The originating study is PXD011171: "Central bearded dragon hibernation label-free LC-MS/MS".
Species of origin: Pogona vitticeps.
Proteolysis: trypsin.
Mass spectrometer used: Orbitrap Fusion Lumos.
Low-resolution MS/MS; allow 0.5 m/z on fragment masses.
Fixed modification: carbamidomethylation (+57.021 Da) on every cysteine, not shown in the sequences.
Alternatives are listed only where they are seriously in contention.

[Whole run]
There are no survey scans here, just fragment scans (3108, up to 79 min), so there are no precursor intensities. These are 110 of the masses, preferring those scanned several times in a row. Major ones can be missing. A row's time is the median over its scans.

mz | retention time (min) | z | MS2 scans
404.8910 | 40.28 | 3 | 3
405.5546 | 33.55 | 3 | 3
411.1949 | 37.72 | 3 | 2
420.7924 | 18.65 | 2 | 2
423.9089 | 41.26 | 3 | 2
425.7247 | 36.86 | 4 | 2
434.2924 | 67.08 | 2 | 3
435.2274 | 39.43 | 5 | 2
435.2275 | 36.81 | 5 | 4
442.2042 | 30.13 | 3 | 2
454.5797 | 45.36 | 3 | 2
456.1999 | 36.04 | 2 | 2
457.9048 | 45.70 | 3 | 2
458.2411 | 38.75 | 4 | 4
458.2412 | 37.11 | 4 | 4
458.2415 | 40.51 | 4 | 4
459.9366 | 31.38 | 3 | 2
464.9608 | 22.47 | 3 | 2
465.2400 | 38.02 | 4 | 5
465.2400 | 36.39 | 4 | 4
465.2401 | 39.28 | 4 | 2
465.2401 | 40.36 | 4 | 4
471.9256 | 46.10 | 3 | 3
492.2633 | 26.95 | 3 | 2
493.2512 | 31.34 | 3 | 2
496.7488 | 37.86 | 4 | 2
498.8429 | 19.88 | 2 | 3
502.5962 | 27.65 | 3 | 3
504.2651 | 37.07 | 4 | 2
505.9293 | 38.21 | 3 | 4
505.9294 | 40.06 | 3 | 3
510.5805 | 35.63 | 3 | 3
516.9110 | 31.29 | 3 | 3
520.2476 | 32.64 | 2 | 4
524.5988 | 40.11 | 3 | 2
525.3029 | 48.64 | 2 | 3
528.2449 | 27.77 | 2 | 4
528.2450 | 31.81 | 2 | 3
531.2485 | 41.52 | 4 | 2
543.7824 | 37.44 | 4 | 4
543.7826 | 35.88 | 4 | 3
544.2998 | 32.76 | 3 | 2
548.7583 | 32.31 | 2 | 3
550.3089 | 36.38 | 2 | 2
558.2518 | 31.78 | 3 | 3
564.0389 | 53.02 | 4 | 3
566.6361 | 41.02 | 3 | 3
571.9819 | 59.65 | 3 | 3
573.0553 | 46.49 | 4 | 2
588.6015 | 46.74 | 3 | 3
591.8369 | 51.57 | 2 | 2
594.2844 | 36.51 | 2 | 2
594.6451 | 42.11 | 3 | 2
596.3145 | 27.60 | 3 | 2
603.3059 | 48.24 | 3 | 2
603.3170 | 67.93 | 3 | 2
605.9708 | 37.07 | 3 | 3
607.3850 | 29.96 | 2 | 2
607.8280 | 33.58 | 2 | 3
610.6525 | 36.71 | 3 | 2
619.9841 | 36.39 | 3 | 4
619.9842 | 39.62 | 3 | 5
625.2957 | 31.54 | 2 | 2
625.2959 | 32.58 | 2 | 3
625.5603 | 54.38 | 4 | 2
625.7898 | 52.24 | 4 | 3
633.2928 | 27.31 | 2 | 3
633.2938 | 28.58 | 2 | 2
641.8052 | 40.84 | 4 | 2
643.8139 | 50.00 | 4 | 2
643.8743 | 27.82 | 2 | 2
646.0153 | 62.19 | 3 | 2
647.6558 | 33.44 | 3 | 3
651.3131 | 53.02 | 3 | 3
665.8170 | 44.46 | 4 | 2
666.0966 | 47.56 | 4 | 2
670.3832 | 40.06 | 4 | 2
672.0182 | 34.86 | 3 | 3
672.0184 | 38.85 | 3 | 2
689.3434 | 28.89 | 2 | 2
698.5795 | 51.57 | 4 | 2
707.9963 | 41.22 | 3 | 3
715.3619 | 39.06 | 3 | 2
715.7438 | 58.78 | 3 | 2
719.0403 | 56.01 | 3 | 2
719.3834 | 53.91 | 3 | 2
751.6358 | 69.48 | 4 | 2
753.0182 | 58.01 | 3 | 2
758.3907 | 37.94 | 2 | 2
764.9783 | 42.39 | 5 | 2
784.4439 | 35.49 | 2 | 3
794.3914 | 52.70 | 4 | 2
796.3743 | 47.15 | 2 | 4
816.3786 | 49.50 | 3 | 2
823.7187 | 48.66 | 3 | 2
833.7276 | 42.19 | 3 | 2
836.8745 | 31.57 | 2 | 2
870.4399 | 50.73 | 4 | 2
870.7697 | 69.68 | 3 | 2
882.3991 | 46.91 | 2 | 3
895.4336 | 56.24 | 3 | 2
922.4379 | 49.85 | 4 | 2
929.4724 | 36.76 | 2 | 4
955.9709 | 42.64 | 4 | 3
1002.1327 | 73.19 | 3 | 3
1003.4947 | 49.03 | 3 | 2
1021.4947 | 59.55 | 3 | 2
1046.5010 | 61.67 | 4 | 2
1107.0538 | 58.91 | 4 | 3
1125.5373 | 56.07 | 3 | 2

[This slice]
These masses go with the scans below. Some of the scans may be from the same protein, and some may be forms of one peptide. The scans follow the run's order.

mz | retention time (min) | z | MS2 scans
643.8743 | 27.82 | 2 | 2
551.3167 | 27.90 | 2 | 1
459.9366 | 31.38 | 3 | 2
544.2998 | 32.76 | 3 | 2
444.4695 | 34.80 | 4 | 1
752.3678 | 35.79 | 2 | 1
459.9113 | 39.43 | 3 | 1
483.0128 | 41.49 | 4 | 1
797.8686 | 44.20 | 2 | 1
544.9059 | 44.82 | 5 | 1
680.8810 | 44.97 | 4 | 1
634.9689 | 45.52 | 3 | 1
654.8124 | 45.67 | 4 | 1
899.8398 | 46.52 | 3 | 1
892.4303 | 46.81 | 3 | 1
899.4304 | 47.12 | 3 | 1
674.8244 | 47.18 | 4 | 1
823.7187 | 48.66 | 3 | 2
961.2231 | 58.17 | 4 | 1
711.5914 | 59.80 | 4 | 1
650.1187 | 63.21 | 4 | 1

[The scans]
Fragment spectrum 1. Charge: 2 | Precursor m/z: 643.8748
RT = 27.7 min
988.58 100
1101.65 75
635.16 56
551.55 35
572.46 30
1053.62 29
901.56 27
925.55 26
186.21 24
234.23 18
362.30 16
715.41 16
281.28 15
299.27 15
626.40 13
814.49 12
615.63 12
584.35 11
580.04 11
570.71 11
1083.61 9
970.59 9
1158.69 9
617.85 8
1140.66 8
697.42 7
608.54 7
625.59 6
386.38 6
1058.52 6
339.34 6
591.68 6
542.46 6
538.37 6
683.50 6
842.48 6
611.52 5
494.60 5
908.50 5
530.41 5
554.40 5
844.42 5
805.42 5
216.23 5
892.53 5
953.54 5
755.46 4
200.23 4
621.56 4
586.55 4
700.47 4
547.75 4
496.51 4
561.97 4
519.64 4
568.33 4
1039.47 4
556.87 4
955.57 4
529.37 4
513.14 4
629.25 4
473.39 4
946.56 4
Identified fragments: y2 +SK 234.23 | y3 +K 362.30 | y5 +PI 572.46 | y6 +Q 700.47 | y7 +N 814.49 | y8 +S 901.56 | y9 +S 988.58 | y10 +L 1101.65 | y10++ 551.55 | y11++ +K 615.63 | b2 +GK 186.21 | b3 +L 299.27 | b4 +S 386.38 | b5 +S 473.39 | b7 +NQ 715.41 | b9 +PI 925.55 | b10 +K 1053.62 | b11 +S 1140.66 | y2-H2O 216.23 | y5-H2O 554.40 | y6-NH3 683.50 | y9-H2O 970.59 | y10-H2O 1083.61 | b3-H2O 281.28 | b7-H2O 697.42 | b9-NH3 908.50 | parent-H2O++ 635.16
Ranking: {"GKLSSNQPIKSK": "99%"}

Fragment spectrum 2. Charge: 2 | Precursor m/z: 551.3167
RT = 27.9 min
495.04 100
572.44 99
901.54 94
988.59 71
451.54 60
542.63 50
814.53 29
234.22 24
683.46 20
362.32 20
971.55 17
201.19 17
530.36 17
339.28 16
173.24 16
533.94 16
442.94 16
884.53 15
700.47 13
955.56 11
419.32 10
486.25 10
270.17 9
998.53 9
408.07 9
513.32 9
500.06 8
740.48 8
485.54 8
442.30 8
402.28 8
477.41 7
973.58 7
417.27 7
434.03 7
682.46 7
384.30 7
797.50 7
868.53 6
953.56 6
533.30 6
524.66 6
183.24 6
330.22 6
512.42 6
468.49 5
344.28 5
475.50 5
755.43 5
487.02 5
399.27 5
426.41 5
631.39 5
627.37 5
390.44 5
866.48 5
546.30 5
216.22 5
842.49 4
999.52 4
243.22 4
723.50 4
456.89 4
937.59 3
Against scan 1, the neutral mass is about 185.12 Da lighter. Shared peaks include scan 1's y2, y3, y5, y6, y7, y8 and y9. Moved by the same mass: scan 1's b4 to 201.19 (b2 here), b7 to 530.36 (b5 here), b9 to 740.48 (b7 here), b10 to 868.53 (b8 here), b11 to 955.56 (b9 here).
Identified fragments: y2 +SK 234.22 | y3 +K 362.32 | y4 +I 475.50 | y5 +P 572.44 | y6 +Q 700.47 | y7 +N 814.53 | y7++ 408.07 | y8 +S 901.54 | y8++ 451.54 | y9 +S 988.59 | y9++ 495.04 | b2 +LS 201.19 | b4 +SN 402.28 | b5 +Q 530.36 | b6 +P 627.37 | b7 +I 740.48 | b8 +K 868.53 | b9 +S 955.56 | y2-H2O 216.22 | y3-H2O 344.28 | y6-H2O 682.46 | y6-NH3 683.46 | y7-NH3 797.50 | y8-NH3 884.53 | y9-NH3 971.55 | b2-H2O 183.24 | b3-H2O 270.17 | b4-H2O 384.30 | b5-H2O 512.42 | b5-NH3 513.32 | b7-NH3 723.50 | b9-H2O 937.59 | a2 173.24 | parent-H2O++ 542.63
Ranking: {"LSSNQPIKSK": "99%"}

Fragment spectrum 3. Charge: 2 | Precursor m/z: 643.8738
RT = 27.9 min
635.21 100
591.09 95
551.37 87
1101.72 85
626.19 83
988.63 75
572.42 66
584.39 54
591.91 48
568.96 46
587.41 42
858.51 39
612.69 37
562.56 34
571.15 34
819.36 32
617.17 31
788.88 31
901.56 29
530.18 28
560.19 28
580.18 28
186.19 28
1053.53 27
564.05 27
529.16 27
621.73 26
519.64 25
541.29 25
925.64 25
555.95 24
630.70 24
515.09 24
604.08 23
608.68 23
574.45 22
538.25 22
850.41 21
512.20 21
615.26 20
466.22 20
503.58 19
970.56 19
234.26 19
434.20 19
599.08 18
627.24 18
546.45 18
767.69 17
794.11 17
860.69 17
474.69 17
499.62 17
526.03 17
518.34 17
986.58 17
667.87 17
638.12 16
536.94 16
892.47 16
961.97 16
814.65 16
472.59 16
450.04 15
Same precursor as scan 1 and at about the same time. The peaks in common include that scan's b10, y2, y5, y7, y8, y9, y10 and y10++.
Identified fragments: y2 +SK 234.26 | y5 +PIK 572.42 | y7 +NQ 814.65 | y8 +S 901.56 | y9 +S 988.63 | y10 +L 1101.72 | y10++ 551.37 | b2 +GK 186.19 | b6 587.41 | b9 +QPI 925.64 | b10 +K 1053.53 | b11++ +S 571.15 | y9-H2O 970.56 | parent-H2O++ 635.21
Ranking: {"GKLSSNQPIKSK": "99%"}

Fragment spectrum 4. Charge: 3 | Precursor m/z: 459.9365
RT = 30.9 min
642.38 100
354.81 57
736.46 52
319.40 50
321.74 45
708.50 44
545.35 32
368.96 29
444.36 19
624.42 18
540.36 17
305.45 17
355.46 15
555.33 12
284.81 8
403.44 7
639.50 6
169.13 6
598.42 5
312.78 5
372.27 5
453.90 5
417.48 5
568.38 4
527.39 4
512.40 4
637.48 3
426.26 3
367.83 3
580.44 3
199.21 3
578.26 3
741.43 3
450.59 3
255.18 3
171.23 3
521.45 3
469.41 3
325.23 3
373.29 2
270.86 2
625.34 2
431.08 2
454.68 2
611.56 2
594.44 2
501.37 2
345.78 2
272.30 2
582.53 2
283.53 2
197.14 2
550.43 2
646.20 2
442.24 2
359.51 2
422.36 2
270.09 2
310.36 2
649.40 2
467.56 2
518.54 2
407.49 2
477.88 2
Identified fragments: y2 +PR 272.30 | y4 +AT 444.36 | y5 +T 545.35 | y6 +P 642.38 | y6++ 321.74 | y7 +V 741.43 | b3 +SKR 372.27 | b4 +P 469.41 | b5 +A 540.36 | b6++ +P 319.40 | b7 +V 736.46 | b7++ 368.96 | y2-NH3 255.18 | y4-H2O 426.26 | y6-H2O 624.42
Ranking: {"SKRPAPVPTATPR": "99%"}

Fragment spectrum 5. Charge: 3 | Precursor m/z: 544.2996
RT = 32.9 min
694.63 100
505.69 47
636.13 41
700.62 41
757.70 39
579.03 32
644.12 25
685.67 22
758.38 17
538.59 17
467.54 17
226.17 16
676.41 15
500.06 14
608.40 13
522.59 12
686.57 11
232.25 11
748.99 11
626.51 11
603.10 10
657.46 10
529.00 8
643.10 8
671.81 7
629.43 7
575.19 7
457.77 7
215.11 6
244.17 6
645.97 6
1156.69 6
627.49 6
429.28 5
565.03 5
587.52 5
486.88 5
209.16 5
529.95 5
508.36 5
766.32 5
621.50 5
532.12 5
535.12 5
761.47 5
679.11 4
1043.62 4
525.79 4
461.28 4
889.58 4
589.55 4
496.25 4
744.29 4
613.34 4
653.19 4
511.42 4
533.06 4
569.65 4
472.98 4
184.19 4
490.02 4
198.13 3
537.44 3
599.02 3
Identified fragments: y2 +NV 232.25 | y7 761.47 | y8 +K 889.58 | y10++ +CK 589.55 | y11++ +L 645.97 | y12++ +P 694.63 | y13++ +K 758.38 | b2 +DK 244.17 | b10++ 608.40 | b11++ +A 644.12 | b12++ +I 700.62 | b12+++ 467.54 | b13++ +N 757.70 | b13+++ 505.69 | y2-NH3 215.11 | b2-H2O 226.17 | parent-H2O+++ 538.59
Ranking: {"DKPLCKKHAHAINV": "99%"}

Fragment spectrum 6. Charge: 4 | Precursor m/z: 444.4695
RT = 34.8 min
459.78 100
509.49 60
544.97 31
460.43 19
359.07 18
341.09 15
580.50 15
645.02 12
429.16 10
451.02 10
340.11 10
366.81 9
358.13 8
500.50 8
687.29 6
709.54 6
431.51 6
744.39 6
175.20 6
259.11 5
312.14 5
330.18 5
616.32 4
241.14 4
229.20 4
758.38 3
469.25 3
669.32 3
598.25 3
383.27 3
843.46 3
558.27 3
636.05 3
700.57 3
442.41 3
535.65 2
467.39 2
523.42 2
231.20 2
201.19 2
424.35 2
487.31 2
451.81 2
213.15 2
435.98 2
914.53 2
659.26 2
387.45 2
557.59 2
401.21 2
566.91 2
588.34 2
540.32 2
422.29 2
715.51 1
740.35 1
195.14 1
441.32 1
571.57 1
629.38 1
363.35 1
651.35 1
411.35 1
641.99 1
Identified fragments: y1 +R 175.20 | y6++ 366.81 | y8++ +GE 459.78 | y9++ +V 509.49 | y10++ +A 544.97 | y11++ +A 580.50 | y12++ +E 645.02 | y13++ +E 709.54 | b2 +EE 259.11 | b3 +V 358.13 | b4 +E 487.31 | b5 +E 616.32 | b6 +A 687.29 | b7 +A 758.38 | y7-H2O 843.46 | y8-H2O++ 451.02 | b2-H2O 241.14 | b4-H2O 469.25 | b5-H2O 598.25 | b6-H2O 669.32 | a2 231.20 | a3 330.18 | b3-H2O or y9+++ 340.11 | b8++ or y3-NH3 429.16
Ranking: {"EEVEEAAVGESAKRDR": "99%"}

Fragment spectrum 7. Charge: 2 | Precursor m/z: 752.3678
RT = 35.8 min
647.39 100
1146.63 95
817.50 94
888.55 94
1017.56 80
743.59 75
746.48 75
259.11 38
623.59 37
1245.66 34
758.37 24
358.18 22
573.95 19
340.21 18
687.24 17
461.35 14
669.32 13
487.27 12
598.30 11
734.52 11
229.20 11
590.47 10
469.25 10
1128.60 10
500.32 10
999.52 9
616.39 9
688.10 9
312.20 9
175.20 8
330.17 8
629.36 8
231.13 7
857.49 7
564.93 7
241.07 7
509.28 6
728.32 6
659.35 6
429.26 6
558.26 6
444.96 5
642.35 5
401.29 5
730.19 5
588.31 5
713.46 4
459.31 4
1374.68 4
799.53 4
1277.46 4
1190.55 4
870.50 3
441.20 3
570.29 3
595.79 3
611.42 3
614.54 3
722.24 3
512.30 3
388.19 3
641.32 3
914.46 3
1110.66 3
Against scan 6, the neutral mass is about 271.13 Da lighter. Shared peaks include scan 6's b2, b3, b4, b5, b6, b7 and y1. Shifted by that mass, divided by the ion's charge: that scan's y11++ to 444.96 (y9++ here), y12++ to 509.28 (y10++ here), y13++ to 573.95 (y11++ here).
Identified fragments: y1 +R 175.20 | y4 +SAK 461.35 | y5 +E 590.47 | y6 +G 647.39 | y7 +V 746.48 | y8 +A 817.50 | y9 +A 888.55 | y9++ 444.96 | y10 +E 1017.56 | y10++ 509.28 | y11 +E 1146.63 | y11++ 573.95 | y12 +V 1245.66 | y12++ 623.59 | y13 +E 1374.68 | b2 +EE 259.11 | b3 +V 358.18 | b4 +E 487.27 | b5 +E 616.39 | b6 +A 687.24 | b7 +A 758.37 | b8 +V 857.49 | b9 +G 914.46 | y6-H2O 629.36 | y8-H2O 799.53 | y9-H2O 870.50 | y10-H2O 999.52 | y10-H2O++ 500.32 | y11-H2O 1128.60 | y11-H2O++ 564.93 | b2-H2O 241.07 | b3-H2O 340.21 | b4-H2O 469.25 | b5-H2O 598.30 | b6-H2O 669.32 | a2 231.13 | a3 330.17 | a4 459.31 | a5 588.31 | a6 659.35 | parent-H2O++ 743.59 | b6 13C 688.10
Ranking: {"EEVEEAAVGESAKR": "99%"}

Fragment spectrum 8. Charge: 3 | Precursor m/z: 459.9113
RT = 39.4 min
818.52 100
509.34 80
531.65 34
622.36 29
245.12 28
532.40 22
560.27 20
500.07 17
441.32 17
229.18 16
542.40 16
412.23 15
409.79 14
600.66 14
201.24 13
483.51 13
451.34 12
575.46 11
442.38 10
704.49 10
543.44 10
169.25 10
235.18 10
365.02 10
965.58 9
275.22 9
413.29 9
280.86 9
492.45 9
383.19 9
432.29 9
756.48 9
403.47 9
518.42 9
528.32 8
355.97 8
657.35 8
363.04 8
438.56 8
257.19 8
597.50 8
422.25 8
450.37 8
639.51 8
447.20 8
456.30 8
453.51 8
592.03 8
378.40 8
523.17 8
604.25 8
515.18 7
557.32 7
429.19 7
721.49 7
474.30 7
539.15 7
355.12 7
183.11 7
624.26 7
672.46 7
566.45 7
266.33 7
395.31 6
Identified fragments: y2 +QK 275.22 | y3 +H 412.23 | y4 +P 509.34 | y5 +I 622.36 | y6 +V 721.49 | y7 +P 818.52 | y7++ 409.79 | y8 +M[Oxidation] 965.58 | y8++ 483.51 | y9++ +P 531.65 | y10++ +S 575.46 | b2 +ID 229.18 | b5 +SPM[Oxidation] 560.27 | b6 +P 657.35 | b7 +V 756.48 | y2-H2O 257.19 | y6-NH3 704.49 | y10-H2O++ 566.45 | a2 201.24
Ranking: {"IDSPM[Oxidation]PVIPHQK": "99%"}

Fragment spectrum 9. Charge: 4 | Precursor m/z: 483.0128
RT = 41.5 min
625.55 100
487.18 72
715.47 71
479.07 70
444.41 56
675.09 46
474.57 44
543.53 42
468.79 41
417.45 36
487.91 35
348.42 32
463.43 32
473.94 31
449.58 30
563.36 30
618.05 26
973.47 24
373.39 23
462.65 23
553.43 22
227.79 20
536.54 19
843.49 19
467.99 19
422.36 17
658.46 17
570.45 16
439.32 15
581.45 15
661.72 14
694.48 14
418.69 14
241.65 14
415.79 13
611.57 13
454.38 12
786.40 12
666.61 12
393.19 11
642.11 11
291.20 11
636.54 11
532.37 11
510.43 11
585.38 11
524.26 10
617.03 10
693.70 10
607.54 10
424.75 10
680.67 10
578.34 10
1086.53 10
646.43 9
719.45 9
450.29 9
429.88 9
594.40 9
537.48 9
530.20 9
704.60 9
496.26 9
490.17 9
Identified fragments: y3 +VVR 373.39 | y4 +A 444.41 | y5 +V 543.53 | y6 +D 658.46 | y7 +G 715.47 | y8++ +K 422.36 | y10++ +DI 536.54 | y11++ +Y 618.05 | y12++ +N 675.09 | b4++ 241.65 | b5 +V 581.45 | b5++ 291.20 | b6++ +N 348.42 | b7++ +Y 429.88 | b8 +D 973.47 | b8++ 487.18 | b9 +I 1086.53 | b11++ +KG 636.54 | b13+++ +DV 496.26 | y8 or y15++ 843.49
Ranking: {"SRTHVNYDIKGDVAVVR": "99%"}

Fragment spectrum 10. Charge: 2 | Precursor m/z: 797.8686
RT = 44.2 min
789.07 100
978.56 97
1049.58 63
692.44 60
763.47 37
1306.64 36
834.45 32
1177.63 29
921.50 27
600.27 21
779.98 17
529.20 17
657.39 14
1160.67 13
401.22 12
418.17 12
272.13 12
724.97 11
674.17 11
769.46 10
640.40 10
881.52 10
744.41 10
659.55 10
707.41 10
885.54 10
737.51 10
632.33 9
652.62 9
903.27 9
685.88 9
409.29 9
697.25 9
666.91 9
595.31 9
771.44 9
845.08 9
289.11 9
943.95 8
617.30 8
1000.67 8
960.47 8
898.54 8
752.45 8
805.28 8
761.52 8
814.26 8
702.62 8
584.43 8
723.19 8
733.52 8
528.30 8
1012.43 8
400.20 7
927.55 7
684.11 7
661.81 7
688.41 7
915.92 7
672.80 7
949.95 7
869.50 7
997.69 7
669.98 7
Identified fragments: y3 +FSR 409.29 | y5 +SV 595.31 | y6 +P 692.44 | y7 +A 763.47 | y8 +A 834.45 | y9 +S 921.50 | y10 +G 978.56 | y11 +A 1049.58 | y12 +Q 1177.63 | y13 +E 1306.64 | b2 +QC 289.11 | b3 +E 418.17 | b5 +QA 617.30 | b6 +G 674.17 | b7 +S 761.52 | b9 +AA 903.27 | y12-NH3 1160.67 | y14-H2O++ 724.97 | b2-NH3 272.13 | b3-H2O 400.20 | b3-NH3 401.22 | b4-H2O 528.30 | b4-NH3 529.20 | b5-NH3 600.27 | b6-NH3 657.39 | b8-H2O 814.26 | parent-H2O++ 789.07
Ranking: {"QCEQAGSAAPSVFSR": "99%"}

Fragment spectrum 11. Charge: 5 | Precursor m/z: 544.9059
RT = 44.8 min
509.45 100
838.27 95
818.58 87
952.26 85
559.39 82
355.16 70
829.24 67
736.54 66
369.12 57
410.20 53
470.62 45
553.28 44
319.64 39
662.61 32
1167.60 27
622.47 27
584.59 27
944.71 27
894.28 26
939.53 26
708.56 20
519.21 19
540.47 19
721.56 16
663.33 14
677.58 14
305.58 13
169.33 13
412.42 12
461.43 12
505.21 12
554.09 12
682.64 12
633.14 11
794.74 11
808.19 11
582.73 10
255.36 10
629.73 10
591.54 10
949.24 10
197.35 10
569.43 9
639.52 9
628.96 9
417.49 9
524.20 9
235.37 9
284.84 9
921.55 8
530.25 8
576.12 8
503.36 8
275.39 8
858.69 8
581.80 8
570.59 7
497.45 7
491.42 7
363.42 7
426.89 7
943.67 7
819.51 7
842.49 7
Against scan 4, the neutral mass is about 1342.71 Da heavier. Shared peaks include scan 4's b5, b6++, b7 and b7++.
Identified fragments: y2 +QK 275.39 | y3 +H 412.42 | y4 +P 509.45 | y4++ 255.36 | y5 +I 622.47 | y6 +V 721.56 | y7 +P 818.58 | y14++ 808.19 | y15++ +T 858.69 | y16++ +A 894.28 | y17++ +T 944.71 | y18+++ +P 662.61 | b4++ 235.37 | b5 +A 540.47 | b6++ +P 319.64 | b7 +V 736.54 | b7++ 369.12 | b8++ +P 417.49 | b10++ +TA 503.36 | b15++ 794.74 | b15+++ 530.25 | b16++ +S 838.27 | b16+++ 559.39 | b17+++ +P 591.54 | b18++ +M 952.26 | y4-H2O 491.42 | b16-H2O++ 829.24 | a7 708.56 | y7 13C 819.51
Ranking: {"SKRPAPVPTATPRIDSPMPVIPHQK": "99%"}

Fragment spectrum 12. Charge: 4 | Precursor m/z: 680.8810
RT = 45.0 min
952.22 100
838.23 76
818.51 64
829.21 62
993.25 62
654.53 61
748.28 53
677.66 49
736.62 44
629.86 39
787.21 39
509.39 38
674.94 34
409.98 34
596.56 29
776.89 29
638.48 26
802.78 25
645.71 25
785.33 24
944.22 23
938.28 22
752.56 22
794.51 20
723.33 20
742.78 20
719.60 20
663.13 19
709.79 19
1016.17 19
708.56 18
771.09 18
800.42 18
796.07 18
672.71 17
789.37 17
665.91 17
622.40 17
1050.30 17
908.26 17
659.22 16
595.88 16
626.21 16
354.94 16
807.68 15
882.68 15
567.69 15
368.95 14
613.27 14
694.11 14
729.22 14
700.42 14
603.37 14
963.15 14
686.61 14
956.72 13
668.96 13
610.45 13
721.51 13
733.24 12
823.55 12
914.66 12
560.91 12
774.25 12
The same neutral mass as scan 11, at another charge and at about the same time. Recurring here: that scan's b7++, b15++, b16++, b18++, y4, y5, y6 and y7.
Identified fragments: y4 509.39 | y5 +I 622.40 | y6 +V 721.51 | y7 +P 818.51 | y7++ 409.98 | y18++ 993.25 | b7 736.62 | b7++ 368.95 | b15++ 794.51 | b16++ +S 838.23 | b18++ +PM 952.22 | b20++ +PV 1050.30 | b16-H2O++ 829.21
Ranking: {"SKRPAPVPTATPRIDSPMPVIPHQK": "90%"}

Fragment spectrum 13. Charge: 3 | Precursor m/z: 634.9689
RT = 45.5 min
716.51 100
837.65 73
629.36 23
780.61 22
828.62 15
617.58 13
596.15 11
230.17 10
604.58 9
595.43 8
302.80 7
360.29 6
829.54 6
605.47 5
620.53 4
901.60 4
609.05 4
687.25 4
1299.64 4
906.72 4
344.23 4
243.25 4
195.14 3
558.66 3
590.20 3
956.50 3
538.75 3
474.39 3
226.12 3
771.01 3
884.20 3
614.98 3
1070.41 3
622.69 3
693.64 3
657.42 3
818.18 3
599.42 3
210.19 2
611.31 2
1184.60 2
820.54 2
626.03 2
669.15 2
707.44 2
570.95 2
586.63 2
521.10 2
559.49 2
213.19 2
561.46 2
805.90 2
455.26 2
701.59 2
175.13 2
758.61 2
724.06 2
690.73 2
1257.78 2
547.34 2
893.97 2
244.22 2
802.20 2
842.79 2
Identified fragments: y4 604.58 | y4++ 302.80 | y5++ +D 360.29 | y7++ +LD 474.39 | y8++ +E 538.75 | y11++ +PEE 716.51 | y12++ +K 780.61 | y13++ +N 837.65 | y14++ +Q 901.60 | b2 +TQ 230.17 | b3 +N 344.23 | b8 956.50 | b10 +LD 1184.60 | b11 +D 1299.64 | y11-H2O++ 707.44 | y13-H2O++ 828.62 | parent-H2O+++ 629.36
Ranking: {"TQNKPEEELDDWSRR": "99%"}

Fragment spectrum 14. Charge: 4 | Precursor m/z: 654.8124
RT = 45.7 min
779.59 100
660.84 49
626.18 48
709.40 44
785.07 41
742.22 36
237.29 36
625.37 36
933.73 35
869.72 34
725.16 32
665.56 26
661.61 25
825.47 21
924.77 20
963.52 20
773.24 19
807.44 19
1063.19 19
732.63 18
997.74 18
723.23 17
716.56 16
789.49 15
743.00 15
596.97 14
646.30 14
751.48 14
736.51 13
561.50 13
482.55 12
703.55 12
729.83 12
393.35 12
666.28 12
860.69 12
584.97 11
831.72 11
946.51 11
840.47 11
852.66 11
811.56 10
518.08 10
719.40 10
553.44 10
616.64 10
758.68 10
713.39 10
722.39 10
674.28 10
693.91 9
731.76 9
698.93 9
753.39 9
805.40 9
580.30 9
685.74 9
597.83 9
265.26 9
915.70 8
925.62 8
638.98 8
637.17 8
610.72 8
Identified fragments: y6 779.59 | y8 +PS 963.52 | y10++ +AA 553.44 | y11++ +S 596.97 | y12++ +G 625.37 | y13++ +A 660.84 | y14++ +Q 725.16 | y15++ +E 789.49 | y16++ +C 869.72 | y17++ +Q 933.73 | y18++ +K 997.74 | y18+++ 665.56 | y19++ +M 1063.19 | y19+++ 709.40 | y20+++ +V 742.22 | y21+++ +Q 785.07 | b2 +TY 265.26 | b3 +Q 393.35 | b6 +VMK 751.48 | b9++ +QCE 584.97 | y8-NH3 946.51 | a2 237.29
Ranking: {"TYQVMKQCEQAGSAAPSVFSRDR": "99%"}

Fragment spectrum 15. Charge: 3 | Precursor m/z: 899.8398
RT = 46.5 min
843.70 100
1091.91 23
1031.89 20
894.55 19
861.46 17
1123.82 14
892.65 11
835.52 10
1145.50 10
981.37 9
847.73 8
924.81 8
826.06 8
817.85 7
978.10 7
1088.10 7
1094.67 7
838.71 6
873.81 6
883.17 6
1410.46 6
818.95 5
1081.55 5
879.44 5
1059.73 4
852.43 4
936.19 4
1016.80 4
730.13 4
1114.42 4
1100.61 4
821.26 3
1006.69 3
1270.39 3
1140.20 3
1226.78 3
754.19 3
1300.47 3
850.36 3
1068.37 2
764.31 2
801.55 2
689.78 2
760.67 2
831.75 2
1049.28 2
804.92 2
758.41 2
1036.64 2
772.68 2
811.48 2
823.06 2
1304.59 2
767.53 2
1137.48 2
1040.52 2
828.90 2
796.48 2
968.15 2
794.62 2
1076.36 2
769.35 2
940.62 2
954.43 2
Identified fragments: y10 1006.69 | y17++ 924.81 | y18++ +L 981.37 | y19++ +T 1031.89 | y22++ +YNL 1226.78 | y23++ +S 1270.39 | b8 850.36 | y21++ or y11-NH3 1145.50
Ranking: {"SASYNLTLTLQKSKRPAPVPTATPR": "99%"}

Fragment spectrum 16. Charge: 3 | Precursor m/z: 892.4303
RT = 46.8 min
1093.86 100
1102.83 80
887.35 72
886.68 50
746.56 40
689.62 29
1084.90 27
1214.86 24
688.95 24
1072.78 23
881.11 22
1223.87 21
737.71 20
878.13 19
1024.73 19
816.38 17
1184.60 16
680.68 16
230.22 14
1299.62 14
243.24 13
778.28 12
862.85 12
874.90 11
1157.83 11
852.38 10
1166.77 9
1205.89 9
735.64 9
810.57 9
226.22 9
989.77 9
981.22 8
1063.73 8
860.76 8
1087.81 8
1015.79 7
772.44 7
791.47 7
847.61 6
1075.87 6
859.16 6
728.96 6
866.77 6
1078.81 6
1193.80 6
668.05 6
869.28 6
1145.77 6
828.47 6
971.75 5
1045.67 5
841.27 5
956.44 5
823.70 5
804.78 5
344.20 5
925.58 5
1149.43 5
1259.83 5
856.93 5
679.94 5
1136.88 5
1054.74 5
Compared with scan 13, the neutral mass is about 772.38 Da heavier. Recurring here: scan 13's b2, b3, b8, b10 and b11. Shifted by that mass, divided by the ion's charge: that scan's y4++ to 688.95 (y11++ here), y5++ to 746.56 (y12++ here), y7++ to 860.76 (y14++ here), y11++ to 1102.83 (y18++ here), y12++ to 1166.77 (y19++ here).
Identified fragments: y7 791.47 | y11++ 688.95 | y12++ +D 746.56 | y14++ +LD 860.76 | y16++ +EE 989.77 | y18++ +PE 1102.83 | y18+++ 735.64 | y19++ +K 1166.77 | y20++ +N 1223.87 | y20+++ 816.38 | b2 +TQ 230.22 | b3 +N 344.20 | b8 956.44 | b10 +LD 1184.60 | b11 +D 1299.62 | y11-H2O++ 679.94 | y19-H2O++ 1157.83 | y20-H2O++ 1214.86 | parent-H2O+++ 886.68
Ranking: {"TQNKPEEELDDWSRRSSNLQSR": "90%"}

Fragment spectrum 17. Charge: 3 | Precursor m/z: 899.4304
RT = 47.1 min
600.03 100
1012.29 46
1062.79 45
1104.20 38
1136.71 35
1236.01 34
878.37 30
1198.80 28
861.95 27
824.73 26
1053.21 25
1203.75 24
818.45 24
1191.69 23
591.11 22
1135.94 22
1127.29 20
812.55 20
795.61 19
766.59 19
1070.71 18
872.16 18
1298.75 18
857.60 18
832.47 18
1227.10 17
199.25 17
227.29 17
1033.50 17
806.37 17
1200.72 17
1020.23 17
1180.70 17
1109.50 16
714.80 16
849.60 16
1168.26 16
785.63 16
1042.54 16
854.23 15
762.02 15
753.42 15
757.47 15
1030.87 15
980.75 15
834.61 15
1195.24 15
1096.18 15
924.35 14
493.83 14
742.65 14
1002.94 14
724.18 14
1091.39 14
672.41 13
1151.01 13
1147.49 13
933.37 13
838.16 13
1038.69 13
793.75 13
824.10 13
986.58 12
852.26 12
Identified fragments: y6 742.65 | y7 +D 857.60 | y8 +E 986.58 | y8++ 493.83 | y10 +PD 1198.80 | y10++ 600.03 | y17++ 1012.29 | y18++ +T 1062.79 | y19++ +M[Oxidation] 1135.94 | y21++ +AQ 1236.01 | b2 +IL 227.29 | b8 832.47 | y10-H2O 1180.70 | a2 199.25
Ranking: {"ILAQM[Oxidation]TGTEYMQDPDEDALRRAR": "65%", "ILAQMTGTEYM[Oxidation]QDPDEDALRRAR": "20%"}

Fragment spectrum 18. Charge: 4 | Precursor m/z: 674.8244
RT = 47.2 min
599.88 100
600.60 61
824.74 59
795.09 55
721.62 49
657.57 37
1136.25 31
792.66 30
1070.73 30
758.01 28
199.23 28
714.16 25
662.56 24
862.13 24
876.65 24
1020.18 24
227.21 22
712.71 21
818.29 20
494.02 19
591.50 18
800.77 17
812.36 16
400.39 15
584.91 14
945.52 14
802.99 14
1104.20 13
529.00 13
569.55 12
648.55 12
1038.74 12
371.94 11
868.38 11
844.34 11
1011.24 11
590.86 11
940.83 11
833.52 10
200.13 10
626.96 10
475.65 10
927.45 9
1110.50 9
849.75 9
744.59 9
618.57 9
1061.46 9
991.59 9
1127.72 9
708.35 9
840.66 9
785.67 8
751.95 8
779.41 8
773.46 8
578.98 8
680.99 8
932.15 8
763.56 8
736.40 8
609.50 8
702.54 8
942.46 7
Identified fragments: y6++ 371.94 | y8++ +ED 494.02 | y10++ +PD 599.88 | y11++ +D 657.57 | y12++ +Q 721.62 | y13++ +M[Oxidation] 795.09 | y14++ +Y 876.65 | y14+++ 584.91 | y15++ +E 940.83 | y16++ +T 991.59 | y17++ +G 1020.18 | y18++ +T 1070.73 | y18+++ 714.16 | y19++ +M 1136.25 | y19+++ 758.01 | b2 +IL 227.21 | b9 945.52 | b9-H2O 927.45 | a2 199.23
Ranking: {"ILAQMTGTEYM[Oxidation]QDPDEDALRRAR": "99%"}

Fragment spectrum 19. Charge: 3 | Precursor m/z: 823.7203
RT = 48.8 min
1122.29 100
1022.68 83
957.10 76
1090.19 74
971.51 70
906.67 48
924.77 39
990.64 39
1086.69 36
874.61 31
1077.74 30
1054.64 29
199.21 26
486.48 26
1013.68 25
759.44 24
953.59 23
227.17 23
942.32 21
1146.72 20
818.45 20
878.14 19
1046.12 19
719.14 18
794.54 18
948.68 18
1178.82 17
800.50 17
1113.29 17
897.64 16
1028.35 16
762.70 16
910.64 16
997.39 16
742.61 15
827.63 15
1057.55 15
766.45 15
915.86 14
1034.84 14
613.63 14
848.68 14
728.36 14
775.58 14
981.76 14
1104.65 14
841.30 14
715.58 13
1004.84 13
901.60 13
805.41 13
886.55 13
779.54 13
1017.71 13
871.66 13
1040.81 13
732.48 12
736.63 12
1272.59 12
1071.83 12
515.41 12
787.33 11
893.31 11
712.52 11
Relative to scan 18, this peptide measures about 227.13 Da lighter. Recurring here: that scan's b2. Shifted by that mass, divided by the ion's charge: scan 18's y10++ to 486.48 (y8++ here), y15++ to 827.63 (y13++ here), y16++ to 878.14 (y14++ here), y17++ to 906.67 (y15++ here), y18++ to 957.10 (y16++ here).
Identified fragments: y4 515.41 | y6 +ED 759.44 | y7 +D 874.61 | y8 +P 971.51 | y8++ 486.48 | y13++ 827.63 | y14++ +T 878.14 | y15++ +G 906.67 | y16++ +T 957.10 | y17++ +M 1022.68 | y18++ +Q 1086.69 | y19++ +A 1122.29 | y20++ +L 1178.82 | b2 +IL 227.17 | a2 199.21 | b18++ or y17-H2O++ 1013.68
Ranking: {"ILAQMTGTEYM[Oxidation]QDPDEDALRR": "99%"}

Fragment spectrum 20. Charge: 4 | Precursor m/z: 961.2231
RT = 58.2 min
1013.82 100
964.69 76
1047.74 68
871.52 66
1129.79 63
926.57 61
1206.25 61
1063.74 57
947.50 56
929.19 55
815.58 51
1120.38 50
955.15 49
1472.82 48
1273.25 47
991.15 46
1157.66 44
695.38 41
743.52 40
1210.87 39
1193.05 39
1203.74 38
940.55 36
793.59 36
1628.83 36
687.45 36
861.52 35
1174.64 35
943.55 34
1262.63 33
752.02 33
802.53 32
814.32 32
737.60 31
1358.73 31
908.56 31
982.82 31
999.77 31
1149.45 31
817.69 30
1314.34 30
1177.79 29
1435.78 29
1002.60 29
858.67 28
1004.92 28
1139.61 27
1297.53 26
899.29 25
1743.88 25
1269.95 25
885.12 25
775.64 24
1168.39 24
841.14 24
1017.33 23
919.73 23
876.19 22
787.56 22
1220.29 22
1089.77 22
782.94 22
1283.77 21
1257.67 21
Identified fragments: y8 940.55 | y11 +EGM 1257.67 | y12 +T 1358.73 | y13 +N 1472.82 | y15 +GV 1628.83 | y16 +D 1743.88 | y17++ +I 929.19 | y18++ +A 964.69 | y20++ +VV 1063.74 | y21++ +L 1120.38 | y23++ +GD 1206.25 | y24++ +Q 1269.95 | y25+++ +S 876.19 | y32+++ 1129.79 | b16++ 802.53 | b18++ +LV 908.56 | b31+++ 1047.74 | y22++ or y34+++ 1177.79
Ranking: {"ITPGSKSAQSQMSQGDLVVAIDGVNTEGMTHLEAQNK": "99%"}

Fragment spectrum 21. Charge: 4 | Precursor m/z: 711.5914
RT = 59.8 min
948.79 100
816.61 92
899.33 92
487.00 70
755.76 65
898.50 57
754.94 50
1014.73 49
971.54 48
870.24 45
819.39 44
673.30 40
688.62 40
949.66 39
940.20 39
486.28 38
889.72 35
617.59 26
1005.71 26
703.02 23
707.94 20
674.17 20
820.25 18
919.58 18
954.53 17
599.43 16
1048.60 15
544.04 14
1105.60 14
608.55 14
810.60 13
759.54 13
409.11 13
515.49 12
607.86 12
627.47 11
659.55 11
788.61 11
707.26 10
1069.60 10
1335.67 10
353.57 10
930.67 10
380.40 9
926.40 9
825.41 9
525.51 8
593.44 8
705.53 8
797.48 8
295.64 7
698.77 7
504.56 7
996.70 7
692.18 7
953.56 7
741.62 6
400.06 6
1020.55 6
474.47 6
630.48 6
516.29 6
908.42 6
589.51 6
Compared with scan 19, this peptide measures about 374.20 Da heavier. Recurring here: that scan's y4, y6 and y8. Moved by the same mass, divided by the ion's charge: scan 19's y13++ to 1014.73 (y17++ here).
Identified fragments: y4 515.49 | y5 +D 630.48 | y6 +E 759.54 | y6++ 380.40 | y8 +PD 971.54 | y9++ +D 544.04 | y10++ +Q 607.86 | y12++ +YM 754.94 | y13++ +E 819.39 | y14++ +T 870.24 | y15++ +G 898.50 | y16++ +T 948.79 | y17++ +M 1014.73 | b4 504.56 | b5 +L 617.59 | b6 +A 688.62 | b7 +Q 816.61 | b7++ 409.11 | b8++ +M 474.47 | b9 +T 1048.60 | y8-H2O 953.56 | y8-NH3 954.53 | y13-H2O++ 810.60 | y17-H2O++ 1005.71 | b8-NH3 930.67 | b12-H2O++ 659.55 | a5 589.51 | a7 788.61 | y8++ or b4-H2O 486.28 | b5-H2O or y15+++ 599.43 | a8 or y23+++ 919.58 | y9-NH3 or y18-H2O++ 1069.60 | parent-H2O++++ 707.26
Ranking: {"SFRILAQMTGTEYMQDPDEDALRR": "99%"}

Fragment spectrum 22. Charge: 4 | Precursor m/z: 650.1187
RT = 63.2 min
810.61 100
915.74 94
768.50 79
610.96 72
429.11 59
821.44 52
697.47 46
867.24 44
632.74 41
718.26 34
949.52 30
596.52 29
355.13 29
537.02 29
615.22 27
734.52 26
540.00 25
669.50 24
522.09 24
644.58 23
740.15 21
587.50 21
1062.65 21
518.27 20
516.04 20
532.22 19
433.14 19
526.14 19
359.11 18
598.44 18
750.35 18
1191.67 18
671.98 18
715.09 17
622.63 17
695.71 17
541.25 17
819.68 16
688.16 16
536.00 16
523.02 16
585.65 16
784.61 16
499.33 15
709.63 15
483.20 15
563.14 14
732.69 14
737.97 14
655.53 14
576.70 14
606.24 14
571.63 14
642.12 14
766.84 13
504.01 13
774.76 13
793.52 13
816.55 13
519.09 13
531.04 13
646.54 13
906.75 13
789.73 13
Identified fragments: y6 734.52 | y7 +S 821.44 | y8 +K 949.52 | y9 +I 1062.65 | y10 +E 1191.67 | y10++ 596.52 | y12++ +II 709.63 | y14++ +SD 810.61 | y15++ +I 867.24 | y16++ +P 915.74 | y16+++ 610.96 | b6 598.44 | b7 +V 697.47 | a7 669.50 | b8 or b15++ 768.50
Ranking: {"VAAKLDVAPISDIIEIKSPDTFVR": "99%"}

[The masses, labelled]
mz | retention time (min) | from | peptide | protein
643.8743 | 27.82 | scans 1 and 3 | GKLSSNQPIKSK | Musculoskeletal embryonic nuclear protein 1 (A0A6J0U215)
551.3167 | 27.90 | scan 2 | LSSNQPIKSK | Musculoskeletal embryonic nuclear protein 1 (A0A6J0U215)
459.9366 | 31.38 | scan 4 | SKRPAPVPTATPR | LDB3
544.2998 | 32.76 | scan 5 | DKPLCKKHAHAINV | LDB3
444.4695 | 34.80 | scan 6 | EEVEEAAVGESAKRDR | SRL
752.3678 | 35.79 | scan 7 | EEVEEAAVGESAKR | SRL
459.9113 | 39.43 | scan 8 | IDSPM[Oxidation]PVIPHQK | LDB3
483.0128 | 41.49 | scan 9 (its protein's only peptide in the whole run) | SRTHVNYDIKGDVAVVR | enoyl-CoA hydratase (A0A6J0VAI3) (rests on one peptide)
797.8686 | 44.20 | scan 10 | QCEQAGSAAPSVFSR | Musculoskeletal embryonic nuclear protein 1 (A0A6J0U215)
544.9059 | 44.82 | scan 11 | SKRPAPVPTATPRIDSPMPVIPHQK | LDB3
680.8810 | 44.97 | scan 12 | SKRPAPVPTATPRIDSPMPVIPHQK | LDB3
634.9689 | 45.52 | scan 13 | TQNKPEEELDDWSRR | LDB3
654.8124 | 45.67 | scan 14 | TYQVMKQCEQAGSAAPSVFSRDR | Musculoskeletal embryonic nuclear protein 1 (A0A6J0U215)
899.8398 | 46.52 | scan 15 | SASYNLTLTLQKSKRPAPVPTATPR | LDB3
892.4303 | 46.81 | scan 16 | TQNKPEEELDDWSRRSSNLQSR | LDB3
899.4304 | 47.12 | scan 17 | ILAQM[Oxidation]TGTEYMQDPDEDALRRAR (site uncertain) | a variant or close relative of LDB3
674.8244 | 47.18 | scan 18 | ILAQMTGTEYM[Oxidation]QDPDEDALRRAR | a variant or close relative of LDB3
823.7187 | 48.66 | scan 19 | ILAQMTGTEYM[Oxidation]QDPDEDALRR | LDB3
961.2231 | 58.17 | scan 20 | ITPGSKSAQSQMSQGDLVVAIDGVNTEGMTHLEAQNK | LDB3
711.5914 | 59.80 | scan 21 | SFRILAQMTGTEYMQDPDEDALRR | LDB3
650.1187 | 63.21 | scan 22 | VAAKLDVAPISDIIEIKSPDTFVR | ETFA

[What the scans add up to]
- Scans 1, 2, 3, 10 and 14: 4 peptides of Musculoskeletal embryonic nuclear protein 1 (LOC110080623, A0A6J0U215). These scans cover residues 24-58 of its 78 residues.
- Scans 4, 5, 8, 11, 12, 13, 15, 16, 17, 18, 19, 20 and 21: 11 peptides of LIM domain-binding protein 3 isoform X1 (LDB3, A0A6J0ULN4) or of its close relatives.
- Scans 6 and 7: 2 peptides of Sarcalumenin isoform X1 (SRL, A0ABM5F115). These scans cover residues 515-530 of its 981 residues.